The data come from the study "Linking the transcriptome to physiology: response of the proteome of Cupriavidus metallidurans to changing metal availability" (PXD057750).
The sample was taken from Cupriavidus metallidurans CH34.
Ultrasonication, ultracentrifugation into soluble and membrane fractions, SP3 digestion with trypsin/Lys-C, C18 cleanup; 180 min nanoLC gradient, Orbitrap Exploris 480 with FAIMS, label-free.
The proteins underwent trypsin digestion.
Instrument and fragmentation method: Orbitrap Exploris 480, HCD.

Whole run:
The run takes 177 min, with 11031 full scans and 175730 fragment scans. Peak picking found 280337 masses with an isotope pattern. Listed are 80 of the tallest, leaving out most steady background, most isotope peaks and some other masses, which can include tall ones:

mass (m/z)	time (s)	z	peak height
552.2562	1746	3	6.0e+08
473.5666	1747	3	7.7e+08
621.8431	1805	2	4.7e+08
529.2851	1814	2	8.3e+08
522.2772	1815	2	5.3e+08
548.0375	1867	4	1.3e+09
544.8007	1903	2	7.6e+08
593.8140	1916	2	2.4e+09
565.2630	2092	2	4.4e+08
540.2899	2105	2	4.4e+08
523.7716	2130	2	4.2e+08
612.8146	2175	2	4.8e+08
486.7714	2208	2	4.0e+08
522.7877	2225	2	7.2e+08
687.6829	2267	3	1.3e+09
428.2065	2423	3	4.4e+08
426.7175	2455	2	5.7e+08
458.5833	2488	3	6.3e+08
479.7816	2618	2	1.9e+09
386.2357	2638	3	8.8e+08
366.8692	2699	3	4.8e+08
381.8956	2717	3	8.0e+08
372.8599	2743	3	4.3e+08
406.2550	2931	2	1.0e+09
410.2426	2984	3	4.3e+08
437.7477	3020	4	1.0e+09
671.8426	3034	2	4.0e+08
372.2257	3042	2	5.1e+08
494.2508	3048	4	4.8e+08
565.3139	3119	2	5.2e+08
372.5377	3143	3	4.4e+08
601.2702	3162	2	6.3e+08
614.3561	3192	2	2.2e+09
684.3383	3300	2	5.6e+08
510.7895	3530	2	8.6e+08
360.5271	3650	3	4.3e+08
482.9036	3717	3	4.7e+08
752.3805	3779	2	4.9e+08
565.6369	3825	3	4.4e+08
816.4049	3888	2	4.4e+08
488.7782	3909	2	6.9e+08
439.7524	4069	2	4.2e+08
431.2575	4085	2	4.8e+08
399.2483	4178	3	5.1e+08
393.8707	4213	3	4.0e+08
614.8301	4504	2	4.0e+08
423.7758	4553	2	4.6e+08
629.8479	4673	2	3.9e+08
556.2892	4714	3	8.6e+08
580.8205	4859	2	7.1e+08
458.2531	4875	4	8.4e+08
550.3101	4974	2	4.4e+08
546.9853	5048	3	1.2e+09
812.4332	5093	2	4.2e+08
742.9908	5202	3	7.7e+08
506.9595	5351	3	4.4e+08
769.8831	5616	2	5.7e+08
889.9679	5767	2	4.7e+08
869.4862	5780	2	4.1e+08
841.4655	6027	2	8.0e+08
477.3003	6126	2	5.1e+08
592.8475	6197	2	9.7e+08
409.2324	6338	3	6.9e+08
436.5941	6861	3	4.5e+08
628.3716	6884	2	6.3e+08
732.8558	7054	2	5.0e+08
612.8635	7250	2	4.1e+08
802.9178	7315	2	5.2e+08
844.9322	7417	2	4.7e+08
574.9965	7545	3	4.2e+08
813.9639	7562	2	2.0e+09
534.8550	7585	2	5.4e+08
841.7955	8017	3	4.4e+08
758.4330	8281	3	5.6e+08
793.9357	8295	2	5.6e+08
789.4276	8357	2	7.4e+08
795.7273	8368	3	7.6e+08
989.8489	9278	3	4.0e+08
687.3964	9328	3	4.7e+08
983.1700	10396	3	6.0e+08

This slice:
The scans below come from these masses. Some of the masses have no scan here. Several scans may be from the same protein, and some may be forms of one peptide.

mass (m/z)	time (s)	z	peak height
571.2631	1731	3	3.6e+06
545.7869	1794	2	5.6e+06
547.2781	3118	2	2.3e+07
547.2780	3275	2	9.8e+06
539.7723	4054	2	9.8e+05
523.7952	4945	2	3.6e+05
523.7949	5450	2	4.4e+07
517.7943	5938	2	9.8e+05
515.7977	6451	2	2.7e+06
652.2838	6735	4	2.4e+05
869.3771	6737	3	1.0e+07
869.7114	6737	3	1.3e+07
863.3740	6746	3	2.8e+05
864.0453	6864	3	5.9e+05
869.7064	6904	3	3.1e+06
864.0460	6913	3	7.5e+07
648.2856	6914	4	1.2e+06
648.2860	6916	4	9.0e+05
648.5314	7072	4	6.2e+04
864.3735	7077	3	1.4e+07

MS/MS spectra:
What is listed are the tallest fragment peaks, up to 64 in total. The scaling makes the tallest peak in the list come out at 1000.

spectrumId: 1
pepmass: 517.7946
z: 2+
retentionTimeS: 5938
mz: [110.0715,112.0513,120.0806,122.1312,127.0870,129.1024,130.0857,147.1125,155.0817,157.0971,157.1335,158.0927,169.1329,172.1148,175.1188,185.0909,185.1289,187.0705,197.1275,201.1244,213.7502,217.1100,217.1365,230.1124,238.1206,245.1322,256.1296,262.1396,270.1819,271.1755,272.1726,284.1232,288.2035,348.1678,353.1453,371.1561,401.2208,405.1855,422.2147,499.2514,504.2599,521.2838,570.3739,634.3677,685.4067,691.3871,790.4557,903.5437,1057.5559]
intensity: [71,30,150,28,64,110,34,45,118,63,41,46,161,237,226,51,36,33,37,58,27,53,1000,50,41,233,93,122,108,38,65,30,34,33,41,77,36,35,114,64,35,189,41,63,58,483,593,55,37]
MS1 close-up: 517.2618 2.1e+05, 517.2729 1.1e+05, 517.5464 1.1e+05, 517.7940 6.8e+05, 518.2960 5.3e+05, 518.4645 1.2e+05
Annotated peaks:
129.1024 int. VG-CO
157.0971 int. VG
158.0927 y1-NH3
175.1188 y1
217.1365 a2
245.1322 b2
270.1819 int. IVG
348.1678 y2-NH3
401.2208 b4
405.1855 y3-NH3
422.2147 y3
504.2599 y4-NH3
521.2838 y4
634.3677 y5
691.3871 y6
790.4557 y7
903.5437 y8
Proposed peptide: MIVGLVGW(+3.99)R 90%

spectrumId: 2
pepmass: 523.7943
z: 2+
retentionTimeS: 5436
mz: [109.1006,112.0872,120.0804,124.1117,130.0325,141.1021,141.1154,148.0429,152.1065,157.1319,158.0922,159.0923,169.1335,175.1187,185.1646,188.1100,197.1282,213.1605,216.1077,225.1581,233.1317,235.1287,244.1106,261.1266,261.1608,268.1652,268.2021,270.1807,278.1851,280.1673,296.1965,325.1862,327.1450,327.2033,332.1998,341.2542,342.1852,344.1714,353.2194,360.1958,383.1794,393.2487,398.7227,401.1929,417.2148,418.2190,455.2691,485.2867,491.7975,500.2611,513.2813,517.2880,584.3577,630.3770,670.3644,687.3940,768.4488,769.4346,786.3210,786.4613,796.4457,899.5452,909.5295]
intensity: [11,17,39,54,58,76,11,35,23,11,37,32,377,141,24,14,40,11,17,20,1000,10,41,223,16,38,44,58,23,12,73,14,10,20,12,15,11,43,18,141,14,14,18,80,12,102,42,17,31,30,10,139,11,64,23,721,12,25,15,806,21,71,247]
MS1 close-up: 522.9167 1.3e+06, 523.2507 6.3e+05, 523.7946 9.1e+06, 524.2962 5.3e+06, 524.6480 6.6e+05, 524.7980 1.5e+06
Annotated peaks:
112.0872 imm. R-NH3
158.0922 y1-NH3
159.0923 imm. W
175.1187 y1
185.1646 int. IV-CO
197.1282 b2-CH4SO
213.1605 int. IV
233.1317 a2
261.1266 b2
270.1807 int. IVG
296.1965 b3-CH4SO
327.2033 int. GLVG
332.1998 a3
342.1852 b3-H2O
344.1714 y2-NH3
353.2194 b4-CH4SO
360.1958 b3
401.1929 y3-NH3
417.2148 b4
418.2190 y3
491.7975 parent-CH4SO 2+
500.2611 y4-NH3
517.2880 y4
630.3770 y5
670.3644 y6-NH3
687.3940 y6
769.4346 y7-NH3
786.4613 y7
899.5452 y8
Proposed peptide: M(+15.99)IVGLVGWR 99%

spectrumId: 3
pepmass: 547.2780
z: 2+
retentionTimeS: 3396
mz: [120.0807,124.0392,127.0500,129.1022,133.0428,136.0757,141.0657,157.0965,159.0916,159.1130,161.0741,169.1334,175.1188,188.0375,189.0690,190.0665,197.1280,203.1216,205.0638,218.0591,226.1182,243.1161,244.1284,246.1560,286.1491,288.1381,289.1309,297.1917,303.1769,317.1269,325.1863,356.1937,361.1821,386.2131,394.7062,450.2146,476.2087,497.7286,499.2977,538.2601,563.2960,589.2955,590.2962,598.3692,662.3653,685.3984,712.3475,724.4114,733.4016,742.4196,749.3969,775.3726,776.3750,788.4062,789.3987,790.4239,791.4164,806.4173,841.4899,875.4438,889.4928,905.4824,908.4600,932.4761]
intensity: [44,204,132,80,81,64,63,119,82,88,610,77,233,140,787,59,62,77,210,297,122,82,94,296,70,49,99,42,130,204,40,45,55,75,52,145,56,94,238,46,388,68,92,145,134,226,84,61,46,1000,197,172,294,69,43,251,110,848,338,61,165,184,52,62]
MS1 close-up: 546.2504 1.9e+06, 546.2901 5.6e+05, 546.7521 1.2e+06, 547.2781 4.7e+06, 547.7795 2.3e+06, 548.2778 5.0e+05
Annotated peaks:
161.0741 a2
175.1188 y1
189.0690 b2
226.1182 int. VGS-H2O
244.1284 int. VGS
286.1491 y2-NH3
288.1381 b3
303.1769 y2
386.2131 y3-CH4SO
394.7062 y7-H2O 2+
450.2146 y3
499.2977 y4-CH4SO
563.2960 y4
598.3692 y5-CH4SO
662.3653 y5
685.3984 y6-CH4SO
742.4196 y7-CH4SO
749.3969 y6
788.4062 y7-H2O
789.3987 y7-NH3
806.4173 y7
841.4899 y8-CH4SO
905.4824 y8
Proposed peptide: GMVGSVLM(+15.99)QR 99%
Another precursor seems to contribute: C(+57.02)GVWLDDAR/2 at m/z 546.25, with b2 218.0591, y2 246.1560, b3 317.1269, y3 361.1821, y4 476.2087, y5 589.2955, y6 775.3726

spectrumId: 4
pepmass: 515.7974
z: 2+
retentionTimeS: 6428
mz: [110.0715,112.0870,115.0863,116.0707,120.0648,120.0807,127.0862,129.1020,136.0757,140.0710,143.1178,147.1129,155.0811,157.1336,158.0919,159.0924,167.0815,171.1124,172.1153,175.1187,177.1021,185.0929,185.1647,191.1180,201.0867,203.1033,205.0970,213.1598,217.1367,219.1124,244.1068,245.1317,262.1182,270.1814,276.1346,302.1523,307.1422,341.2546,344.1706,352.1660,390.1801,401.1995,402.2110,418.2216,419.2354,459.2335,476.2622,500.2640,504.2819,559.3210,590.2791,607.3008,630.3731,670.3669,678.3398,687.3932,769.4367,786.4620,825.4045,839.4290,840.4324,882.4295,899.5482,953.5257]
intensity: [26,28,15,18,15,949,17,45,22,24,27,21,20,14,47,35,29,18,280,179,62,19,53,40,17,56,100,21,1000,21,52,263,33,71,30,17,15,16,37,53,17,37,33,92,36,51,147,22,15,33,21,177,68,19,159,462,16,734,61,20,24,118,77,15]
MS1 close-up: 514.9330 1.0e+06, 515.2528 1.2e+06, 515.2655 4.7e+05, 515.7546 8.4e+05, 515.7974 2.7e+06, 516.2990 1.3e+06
Compared with scan 1, the neutral mass is about 3.99 Da lighter. Shared peaks include that scan's b2 and y1. Moved by the same mass: that scan's y3 to 418.2216, y5 to 630.3731, y6 to 687.3932, y7 to 786.4620, y8 to 899.5482.
Annotated peaks:
112.0870 imm. R-NH3
143.1178 int. GL-CO
158.0919 y1-NH3
159.0924 imm. W
171.1124 int. GL
175.1187 y1
185.1647 int. IV-CO
213.1598 int. IV
217.1367 a2
244.1068 int. GW
245.1317 b2
270.1814 int. IVG
344.1706 y2-NH3
418.2216 y3
500.2640 y4-NH3
630.3731 y5
670.3669 y6-NH3
687.3932 y6
769.4367 y7-NH3
786.4620 y7
899.5482 y8
Proposed peptide: MIVGLVGWR 99%
Another precursor seems to contribute: FGFAMGPFR/2 at m/z 515.25, with b2 205.0970, b3 352.1660, y4 476.2622, y5 607.3008, y6 678.3398, y7 825.4045, y8 882.4295

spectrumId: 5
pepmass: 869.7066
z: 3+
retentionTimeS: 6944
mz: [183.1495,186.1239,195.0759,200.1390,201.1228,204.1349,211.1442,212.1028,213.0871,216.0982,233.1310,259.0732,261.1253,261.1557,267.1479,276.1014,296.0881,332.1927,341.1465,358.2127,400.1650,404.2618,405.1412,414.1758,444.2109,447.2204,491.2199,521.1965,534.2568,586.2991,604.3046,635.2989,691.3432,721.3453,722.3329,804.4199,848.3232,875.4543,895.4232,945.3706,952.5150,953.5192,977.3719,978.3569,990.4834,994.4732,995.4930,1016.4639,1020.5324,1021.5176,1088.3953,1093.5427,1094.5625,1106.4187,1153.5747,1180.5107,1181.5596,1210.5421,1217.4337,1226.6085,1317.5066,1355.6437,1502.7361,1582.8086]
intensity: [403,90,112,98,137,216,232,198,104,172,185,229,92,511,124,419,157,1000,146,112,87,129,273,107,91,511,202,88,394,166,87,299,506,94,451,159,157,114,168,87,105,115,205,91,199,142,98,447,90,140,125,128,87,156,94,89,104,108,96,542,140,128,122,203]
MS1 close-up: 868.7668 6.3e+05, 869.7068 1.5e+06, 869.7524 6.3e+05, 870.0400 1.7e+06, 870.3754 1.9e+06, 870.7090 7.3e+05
Annotated peaks:
183.1495 int. PI-CO
186.1239 y2-H2O
204.1349 y2
211.1442 int. PI
212.1028 b2-CH4SO
259.0732 b2-NH3
261.1557 y3
276.1014 b2
332.1927 y4
341.1465 b3-CH4SO
358.2127 int. PIF
400.1650 int. FDH
405.1412 b3
414.1758 int. HFE
447.2204 y5
534.2568 y6
635.2989 y7
722.3329 y8
1016.4639 y10
1226.6085 y12
1317.5066 b11-CH4SO
1355.6437 y13
1502.7361 y14
Proposed peptide: M(+15.99)QEEGDFDHFEPIFFSTSN(+0.98)AGGK 99%

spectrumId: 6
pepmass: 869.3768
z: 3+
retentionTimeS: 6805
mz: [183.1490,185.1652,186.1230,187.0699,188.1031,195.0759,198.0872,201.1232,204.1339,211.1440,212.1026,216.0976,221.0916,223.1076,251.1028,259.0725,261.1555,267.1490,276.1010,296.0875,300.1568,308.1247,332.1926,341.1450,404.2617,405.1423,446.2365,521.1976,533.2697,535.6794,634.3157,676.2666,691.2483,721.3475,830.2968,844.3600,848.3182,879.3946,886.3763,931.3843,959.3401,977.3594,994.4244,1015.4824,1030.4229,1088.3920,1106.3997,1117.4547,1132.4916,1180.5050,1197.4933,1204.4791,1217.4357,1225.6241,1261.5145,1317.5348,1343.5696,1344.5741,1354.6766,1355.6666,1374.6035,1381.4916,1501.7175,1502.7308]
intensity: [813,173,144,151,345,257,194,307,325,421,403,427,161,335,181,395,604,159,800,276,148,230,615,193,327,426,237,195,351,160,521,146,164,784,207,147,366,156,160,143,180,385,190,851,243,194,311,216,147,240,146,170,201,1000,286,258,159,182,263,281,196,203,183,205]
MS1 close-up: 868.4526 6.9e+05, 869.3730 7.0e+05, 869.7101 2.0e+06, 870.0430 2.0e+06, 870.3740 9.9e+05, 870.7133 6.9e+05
Against scan 5, the neutral mass is about 0.99 Da lighter. Recurring here: that scan's b2, b3, y2, y3 and y4. Shifted by that mass: that scan's y5 to 446.2365, y6 to 533.2697, y7 to 634.3157, y8 to 721.3475, y10 to 1015.4824.
Annotated peaks:
183.1490 int. PI-CO
186.1230 y2-H2O
187.0699 int. EG
204.1339 y2
211.1440 int. PI
212.1026 b2-CH4SO
259.0725 b2-NH3
261.1555 y3
276.1010 b2
332.1926 y4
341.1450 b3-CH4SO
405.1423 b3
446.2365 y5
533.2697 y6
634.3157 y7
691.2483 b11 2+
721.3475 y8
1015.4824 y10
1225.6241 y12
1354.6766 y13
1381.4916 b11
1501.7175 y14
1502.7308 y14 isotope
Proposed peptide: M(+15.99)QEEGDFDHFEPIFFSTSNAGGK 99%

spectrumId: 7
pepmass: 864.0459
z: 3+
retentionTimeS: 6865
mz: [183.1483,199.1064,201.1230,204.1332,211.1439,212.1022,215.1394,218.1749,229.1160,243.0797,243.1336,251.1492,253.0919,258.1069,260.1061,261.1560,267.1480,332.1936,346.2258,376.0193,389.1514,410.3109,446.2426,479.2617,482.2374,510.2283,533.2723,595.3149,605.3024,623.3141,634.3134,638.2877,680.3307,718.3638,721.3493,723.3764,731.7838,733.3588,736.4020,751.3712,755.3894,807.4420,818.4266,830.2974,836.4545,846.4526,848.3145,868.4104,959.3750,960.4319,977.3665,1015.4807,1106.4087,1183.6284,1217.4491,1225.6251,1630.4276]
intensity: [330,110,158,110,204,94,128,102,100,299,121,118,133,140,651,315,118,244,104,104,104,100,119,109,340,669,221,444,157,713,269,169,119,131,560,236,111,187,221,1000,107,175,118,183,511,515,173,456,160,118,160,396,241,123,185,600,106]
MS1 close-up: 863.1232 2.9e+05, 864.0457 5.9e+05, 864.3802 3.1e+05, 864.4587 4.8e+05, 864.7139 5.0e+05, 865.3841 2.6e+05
Relative to scan 6, this peptide measures about 15.99 Da lighter. Recurring here: scan 6's y3, y4, y5, y6, y7, y8, y10 and y12. Shifted by that mass: scan 6's b2 to 260.1061, b3 to 389.1514.
Annotated peaks:
204.1332 y2
243.0797 b2-NH3
260.1061 b2
261.1560 y3
332.1936 y4
389.1514 b3
446.2426 y5
533.2723 y6
634.3134 y7
721.3493 y8
731.7838 b12 2+
751.3712 y14 2+
868.4104 y9
1015.4807 y10
1225.6251 y12
Proposed peptide: MQEEGDFDHFEPIFFSTSNAGGK 99%

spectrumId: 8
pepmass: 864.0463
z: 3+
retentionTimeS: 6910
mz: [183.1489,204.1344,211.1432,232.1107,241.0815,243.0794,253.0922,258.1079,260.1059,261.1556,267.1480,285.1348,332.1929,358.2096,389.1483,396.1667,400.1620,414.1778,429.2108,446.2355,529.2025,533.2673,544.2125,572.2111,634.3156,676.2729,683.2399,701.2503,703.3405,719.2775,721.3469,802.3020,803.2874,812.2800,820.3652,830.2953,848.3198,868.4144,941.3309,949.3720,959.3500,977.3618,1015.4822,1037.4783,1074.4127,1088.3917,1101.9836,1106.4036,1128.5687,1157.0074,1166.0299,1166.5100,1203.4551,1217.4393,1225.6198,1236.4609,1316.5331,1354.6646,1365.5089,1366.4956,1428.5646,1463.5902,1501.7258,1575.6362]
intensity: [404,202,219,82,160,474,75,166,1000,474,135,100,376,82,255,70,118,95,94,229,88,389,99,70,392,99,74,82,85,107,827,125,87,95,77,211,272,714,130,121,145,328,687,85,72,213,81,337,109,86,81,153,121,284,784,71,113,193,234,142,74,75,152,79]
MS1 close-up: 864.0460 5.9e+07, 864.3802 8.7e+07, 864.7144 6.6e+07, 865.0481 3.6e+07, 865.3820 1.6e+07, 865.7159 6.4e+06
Same precursor as scan 7. Shared peaks include that scan's y4, y5, y6, y7, y8, y9, y10 and y12.
Annotated peaks:
183.1489 int. PI-CO
204.1344 y2
211.1432 int. PI
232.1107 a2
243.0794 b2-NH3
253.0922 int. DH
258.1079 int. QE
260.1059 b2
261.1556 y3
285.1348 int. HF
332.1929 y4
358.2096 int. PIF
389.1483 b3
396.1667 int. HFE-H2O
400.1620 int. FDH
414.1778 int. HFE
429.2108 y5-NH3
446.2355 y5
529.2025 int. DHFE
533.2673 y6
634.3156 y7
703.3405 y8-H2O
721.3469 y8
820.3652 y22 3+
868.4144 y9
1015.4822 y10
1128.5687 y11
1157.0074 y21-H2O 2+
1225.6198 y12
1236.4609 b10
1354.6646 y13
1365.5089 b11
1501.7258 y14
1575.6362 b13
Proposed peptide: MQEEGDFDHFEPIFFSTSNAGGK 99%

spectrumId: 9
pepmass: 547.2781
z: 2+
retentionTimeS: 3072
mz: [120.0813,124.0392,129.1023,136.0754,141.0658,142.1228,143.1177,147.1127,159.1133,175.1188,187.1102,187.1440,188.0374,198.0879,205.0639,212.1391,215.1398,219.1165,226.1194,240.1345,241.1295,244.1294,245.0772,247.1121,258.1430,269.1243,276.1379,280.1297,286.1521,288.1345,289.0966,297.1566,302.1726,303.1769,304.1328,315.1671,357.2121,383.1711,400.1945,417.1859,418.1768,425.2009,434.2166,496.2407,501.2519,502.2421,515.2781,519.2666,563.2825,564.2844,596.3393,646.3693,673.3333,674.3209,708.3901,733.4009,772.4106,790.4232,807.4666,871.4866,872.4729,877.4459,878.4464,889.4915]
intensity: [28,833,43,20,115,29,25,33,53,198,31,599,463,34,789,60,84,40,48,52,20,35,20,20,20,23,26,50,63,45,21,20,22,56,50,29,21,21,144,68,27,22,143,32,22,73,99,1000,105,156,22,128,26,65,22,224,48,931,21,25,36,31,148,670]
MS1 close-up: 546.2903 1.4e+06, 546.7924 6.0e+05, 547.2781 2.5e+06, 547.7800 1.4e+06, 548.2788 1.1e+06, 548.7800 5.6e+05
Annotated peaks:
141.0658 b2-CH4SO
175.1188 y1
205.0639 b2
219.1165 int. M(+15.99)V-CO
226.1194 int. VGS-H2O
240.1345 b3-CH4SO
244.1294 int. VGS
247.1121 int. M(+15.99)V
276.1379 a3
286.1521 y2-NH3
297.1566 b4-CH4SO
303.1769 y2
304.1328 b3
357.2121 int. GSVL
434.2166 y3
515.2781 parent-CH4SO 2+
596.3393 b7-CH4SO
646.3693 y5
733.4009 y6
772.4106 y7-H2O
790.4232 y7
871.4866 y8-H2O
872.4729 y8-NH3
889.4915 y8
Proposed peptide: GM(+15.99)VGSVLMQR 99%
Another precursor seems to contribute: GC(+57.02)AVLVAYDK/2 at m/z 548.28, with y1 147.1127, b3 289.0966, y3 425.2009, y4 496.2407, b5 501.2519, y6 708.3901

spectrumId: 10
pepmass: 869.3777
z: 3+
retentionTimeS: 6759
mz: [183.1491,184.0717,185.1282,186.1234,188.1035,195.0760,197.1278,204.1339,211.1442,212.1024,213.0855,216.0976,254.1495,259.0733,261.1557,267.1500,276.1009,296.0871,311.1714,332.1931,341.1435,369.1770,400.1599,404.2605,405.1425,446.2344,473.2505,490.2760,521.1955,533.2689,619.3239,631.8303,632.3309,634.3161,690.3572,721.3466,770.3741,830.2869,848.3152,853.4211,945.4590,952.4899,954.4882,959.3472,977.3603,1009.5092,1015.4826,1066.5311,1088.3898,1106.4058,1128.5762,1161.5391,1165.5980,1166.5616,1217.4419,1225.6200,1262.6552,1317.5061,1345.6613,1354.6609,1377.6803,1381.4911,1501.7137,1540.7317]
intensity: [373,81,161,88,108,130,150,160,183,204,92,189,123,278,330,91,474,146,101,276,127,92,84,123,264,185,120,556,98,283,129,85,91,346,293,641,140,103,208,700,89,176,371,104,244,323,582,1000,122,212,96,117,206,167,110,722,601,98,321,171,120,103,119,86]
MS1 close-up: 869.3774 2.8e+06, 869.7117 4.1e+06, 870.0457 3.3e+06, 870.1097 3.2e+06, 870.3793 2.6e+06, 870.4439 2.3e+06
Same precursor as scan 6. The peaks in common include scan 6's y4, y5, y6, y7, y8, y10, y12 and y13.
Annotated peaks:
186.1234 y2-H2O
204.1339 y2
212.1024 b2-CH4SO
259.0733 b2-NH3
261.1557 y3
276.1009 b2
332.1931 y4
341.1435 b3-CH4SO
400.1599 int. FDH
405.1425 b3
446.2344 y5
533.2689 y6
634.3161 y7
721.3466 y8
1015.4826 y10
1128.5762 y11
1225.6200 y12
1317.5061 b11-CH4SO
1354.6609 y13
1381.4911 b11
Proposed peptide: M(+15.99)QEEGDFDHFEPIFFSTSNAGGK 99%

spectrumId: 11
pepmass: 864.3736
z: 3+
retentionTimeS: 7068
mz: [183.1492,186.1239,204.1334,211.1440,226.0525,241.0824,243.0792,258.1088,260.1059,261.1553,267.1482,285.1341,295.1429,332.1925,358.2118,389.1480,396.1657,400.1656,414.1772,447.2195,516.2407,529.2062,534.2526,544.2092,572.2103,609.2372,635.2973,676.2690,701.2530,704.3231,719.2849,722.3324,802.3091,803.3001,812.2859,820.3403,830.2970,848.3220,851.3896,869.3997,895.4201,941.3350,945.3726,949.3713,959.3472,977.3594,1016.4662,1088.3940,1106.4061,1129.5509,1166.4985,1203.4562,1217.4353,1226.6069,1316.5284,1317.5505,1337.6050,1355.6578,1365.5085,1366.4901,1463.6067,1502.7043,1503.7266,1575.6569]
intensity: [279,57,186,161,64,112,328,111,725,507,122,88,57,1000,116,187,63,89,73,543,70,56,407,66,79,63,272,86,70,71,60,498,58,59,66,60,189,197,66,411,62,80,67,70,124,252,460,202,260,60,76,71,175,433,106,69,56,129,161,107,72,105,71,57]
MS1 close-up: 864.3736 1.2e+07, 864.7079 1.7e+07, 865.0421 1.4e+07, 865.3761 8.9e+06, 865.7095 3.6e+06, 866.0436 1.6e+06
Against scan 8, the neutral mass is about 0.98 Da heavier. The peaks in common include that scan's b2, b3, b11, b13, y2, y3 and y4. Shifted by that mass: that scan's y5 to 447.2195, y6 to 534.2526, y7 to 635.2973, y8 to 722.3324, y9 to 869.3997.
Annotated peaks:
183.1492 int. PI-CO
186.1239 y2-H2O
204.1334 y2
211.1440 int. PI
243.0792 b2-NH3
258.1088 int. QE
260.1059 b2
261.1553 y3
267.1482 int. FF-CO
285.1341 int. HF
295.1429 int. FF
332.1925 y4
358.2118 int. PIF
389.1480 b3
396.1657 int. HFE-H2O
414.1772 int. HFE
447.2195 y5
516.2407 y6-H2O
529.2062 int. DHFE
534.2526 y6
635.2973 y7
704.3231 y8-H2O
722.3324 y8
851.3896 y9-H2O
869.3997 y9
1016.4662 y10
1129.5509 y11
1166.4985 y21 2+
1226.6069 y12
1355.6578 y13
1365.5085 b11
1502.7043 y14
1575.6569 b13
Proposed peptide: MQEEGDFDHFEPIFFSTSN(+0.98)AGGK 99%

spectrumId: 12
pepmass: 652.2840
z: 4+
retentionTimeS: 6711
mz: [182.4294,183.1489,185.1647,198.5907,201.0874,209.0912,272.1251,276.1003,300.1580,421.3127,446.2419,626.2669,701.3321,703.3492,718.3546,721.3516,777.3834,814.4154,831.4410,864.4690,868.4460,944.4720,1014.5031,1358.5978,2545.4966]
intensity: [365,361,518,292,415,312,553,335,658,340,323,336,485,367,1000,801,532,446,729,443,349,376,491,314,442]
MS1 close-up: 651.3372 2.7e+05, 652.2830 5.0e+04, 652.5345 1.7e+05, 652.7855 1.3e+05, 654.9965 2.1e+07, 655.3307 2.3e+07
Same neutral mass as scan 6, in a different charge state, but 2 min earlier. Recurring here: that scan's b2, y5 and y8.
Annotated peaks:
276.1003 b2
446.2419 y5
703.3492 y8-H2O
721.3516 y8
Proposed peptide: M(+15.99)QEEGDFDHFEPIFFSTSNAGGK 60%

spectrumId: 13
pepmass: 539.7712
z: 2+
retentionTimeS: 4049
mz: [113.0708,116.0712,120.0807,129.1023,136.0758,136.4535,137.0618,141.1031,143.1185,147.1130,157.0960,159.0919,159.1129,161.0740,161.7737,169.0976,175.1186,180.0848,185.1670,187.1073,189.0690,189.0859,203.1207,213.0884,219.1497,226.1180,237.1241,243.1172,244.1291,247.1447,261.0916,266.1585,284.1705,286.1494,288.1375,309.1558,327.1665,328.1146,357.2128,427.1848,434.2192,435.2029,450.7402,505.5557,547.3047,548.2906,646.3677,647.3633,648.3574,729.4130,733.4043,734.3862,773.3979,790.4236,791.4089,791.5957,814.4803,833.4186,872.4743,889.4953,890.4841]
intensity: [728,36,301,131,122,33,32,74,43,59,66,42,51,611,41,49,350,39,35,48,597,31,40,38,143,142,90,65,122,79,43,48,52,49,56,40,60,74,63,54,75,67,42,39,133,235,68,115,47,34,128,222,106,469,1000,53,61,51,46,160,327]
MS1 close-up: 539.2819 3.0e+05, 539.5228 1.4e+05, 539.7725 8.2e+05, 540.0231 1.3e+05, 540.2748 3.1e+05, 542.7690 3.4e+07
Relative to scan 3, this peptide measures about 15.01 Da lighter. Shared peaks include that scan's b2, b3 and y1. Shifted by that mass: that scan's y3 to 435.2029, y4 to 548.2906, y5 to 647.3633, y6 to 734.3862, y7 to 791.4089.
Annotated peaks:
129.1023 int. VG-CO
157.0960 int. VG
159.1129 int. SV-CO
161.0740 a2
169.0976 int. SV-H2O
175.1186 y1
187.1073 int. SV
189.0690 b2
226.1180 int. VGS-H2O
244.1291 int. VGS
261.0916 int. MQ(+0.98)
286.1494 y2-H2O
288.1375 b3
357.2128 int. GSVL
435.2029 y3
548.2906 y4
647.3633 y5
734.3862 y6
773.3979 y7-H2O
791.4089 y7
872.4743 y8-H2O
890.4841 y8
Proposed peptide: GMVGSVLMQ(+0.98)R 65% or GMVGSVLMQR via the M+1 peak 5%
A deamidated peptide is hard to tell from a heavier isotope of the unmodified one.

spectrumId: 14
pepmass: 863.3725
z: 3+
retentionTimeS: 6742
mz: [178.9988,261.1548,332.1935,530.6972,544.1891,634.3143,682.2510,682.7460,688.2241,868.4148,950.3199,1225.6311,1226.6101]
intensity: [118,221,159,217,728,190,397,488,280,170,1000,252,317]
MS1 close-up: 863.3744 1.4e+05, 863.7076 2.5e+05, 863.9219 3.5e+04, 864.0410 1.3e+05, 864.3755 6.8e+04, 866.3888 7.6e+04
Annotated peaks:
261.1548 y3
332.1935 y4
544.1891 b9 2+
634.3143 y7
682.2510 b11 2+
688.2241 b6
868.4148 y9
950.3199 b8
1225.6311 y12
Proposed peptide: M(+15.99)QEEGD(-18.01)FDHFEPIFFSTSNAGGK 15% or M(+15.99)QE(-18.01)EGDFDHFEPIFFSTSNAGGK 10% or M(+15.99)QEE(-18.01)GDFDHFEPIFFSTSNAGGK 10%
The fragments leave the site open.

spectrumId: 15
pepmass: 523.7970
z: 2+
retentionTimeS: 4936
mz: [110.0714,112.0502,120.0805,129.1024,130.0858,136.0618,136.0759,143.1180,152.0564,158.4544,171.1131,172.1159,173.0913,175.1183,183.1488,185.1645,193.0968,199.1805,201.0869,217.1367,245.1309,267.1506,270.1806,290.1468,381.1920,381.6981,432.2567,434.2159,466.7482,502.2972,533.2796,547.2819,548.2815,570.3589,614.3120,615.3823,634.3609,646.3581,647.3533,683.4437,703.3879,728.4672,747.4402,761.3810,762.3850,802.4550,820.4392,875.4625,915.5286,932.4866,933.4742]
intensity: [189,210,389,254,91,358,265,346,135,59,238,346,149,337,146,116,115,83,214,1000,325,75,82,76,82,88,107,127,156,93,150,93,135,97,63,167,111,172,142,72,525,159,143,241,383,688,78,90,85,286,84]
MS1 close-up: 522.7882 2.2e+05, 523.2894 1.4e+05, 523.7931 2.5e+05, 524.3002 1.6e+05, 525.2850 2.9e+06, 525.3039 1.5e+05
Annotated peaks:
175.1183 y1
217.1367 a2
245.1309 b2
270.1806 int. IVG
434.2159 y3
533.2796 y4
646.3581 y5
703.3879 y6
802.4550 y7
915.5286 y8
Proposed peptide: MIVGLVGW(+15.99)R 40%

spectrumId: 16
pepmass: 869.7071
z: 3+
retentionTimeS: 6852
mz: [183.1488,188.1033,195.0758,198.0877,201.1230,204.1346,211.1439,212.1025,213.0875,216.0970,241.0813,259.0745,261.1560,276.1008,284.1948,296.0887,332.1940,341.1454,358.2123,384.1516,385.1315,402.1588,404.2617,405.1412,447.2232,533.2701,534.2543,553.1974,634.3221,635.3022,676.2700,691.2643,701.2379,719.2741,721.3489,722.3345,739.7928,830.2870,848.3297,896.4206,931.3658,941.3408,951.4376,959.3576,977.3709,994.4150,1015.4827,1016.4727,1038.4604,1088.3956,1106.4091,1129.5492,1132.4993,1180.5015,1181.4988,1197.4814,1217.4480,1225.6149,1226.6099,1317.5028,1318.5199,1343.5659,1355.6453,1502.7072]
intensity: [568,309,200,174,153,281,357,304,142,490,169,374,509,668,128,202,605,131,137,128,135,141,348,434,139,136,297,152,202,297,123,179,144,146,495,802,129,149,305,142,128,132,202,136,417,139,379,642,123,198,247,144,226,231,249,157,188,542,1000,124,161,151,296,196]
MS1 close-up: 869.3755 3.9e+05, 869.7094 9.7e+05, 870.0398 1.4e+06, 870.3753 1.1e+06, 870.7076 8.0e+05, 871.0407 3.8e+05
The same precursor as scan 5, but 2 min earlier. Recurring here: that scan's y5, y6, y7, y8, y10, y12, y13 and y14.
Annotated peaks:
183.1488 int. PI-CO
204.1346 y2
211.1439 int. PI
212.1025 b2-CH4SO
259.0745 b2-NH3
261.1560 y3
276.1008 b2
332.1940 y4
341.1454 b3-CH4SO
358.2123 int. PIF
405.1412 b3
447.2232 y5
534.2543 y6
553.1974 b9 2+
635.3022 y7
691.2643 b11 2+
722.3345 y8
739.7928 b12 2+
951.4376 y17 2+
1016.4727 y10
1129.5492 y11
1226.6099 y12
1317.5028 b11-CH4SO
1355.6453 y13
1502.7072 y14
Proposed peptide: M(+15.99)QEEGDFDHFEPIFFSTSN(+0.98)AGGK 98%

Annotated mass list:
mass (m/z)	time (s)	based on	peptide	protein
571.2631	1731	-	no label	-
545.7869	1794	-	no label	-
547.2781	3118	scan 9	GM(+15.99)VGSVLMQR	asd
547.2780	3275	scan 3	GMVGSVLM(+15.99)QR	asd
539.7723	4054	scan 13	GMVGSVLMQ(+0.98)R (uncertain)	asd, if the peptide is right
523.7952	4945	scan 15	MIVGLVGW(+15.99)R (only a guess)	asd, if the peptide is right
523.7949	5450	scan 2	M(+15.99)IVGLVGWR	asd
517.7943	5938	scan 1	MIVGLVGW(+3.99)R	asd
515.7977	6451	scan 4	MIVGLVGWR	asd
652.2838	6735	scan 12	M(+15.99)QEEGDFDHFEPIFFSTSNAGGK (uncertain)	asd, if the peptide is right
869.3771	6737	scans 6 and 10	M(+15.99)QEEGDFDHFEPIFFSTSNAGGK	asd
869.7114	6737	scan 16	M(+15.99)QEEGDFDHFEPIFFSTSN(+0.98)AGGK	asd
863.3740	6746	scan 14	M(+15.99)QEEGD(-18.01)FDHFEPIFFSTSNAGGK (only a guess)	asd, if the peptide is right
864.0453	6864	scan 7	MQEEGDFDHFEPIFFSTSNAGGK	asd
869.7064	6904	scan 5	M(+15.99)QEEGDFDHFEPIFFSTSN(+0.98)AGGK	asd
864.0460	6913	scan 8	MQEEGDFDHFEPIFFSTSNAGGK	asd
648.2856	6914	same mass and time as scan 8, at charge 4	MQEEGDFDHFEPIFFSTSNAGGK	asd
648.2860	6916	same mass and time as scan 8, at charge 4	MQEEGDFDHFEPIFFSTSNAGGK	asd
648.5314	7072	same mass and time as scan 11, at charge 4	MQEEGDFDHFEPIFFSTSN(+0.98)AGGK	asd
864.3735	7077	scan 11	MQEEGDFDHFEPIFFSTSN(+0.98)AGGK	asd

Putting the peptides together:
- Scans 1, 2, 3, 4, 5, 6, 7, 8, 9, 10, 11 and 16: 3 peptides of Aspartate-semialdehyde dehydrogenase (asd, Q1LKH8). These scans cover residues 1-42 of its 378 residues. Scans 12, 13, 14 and 15 may belong here too.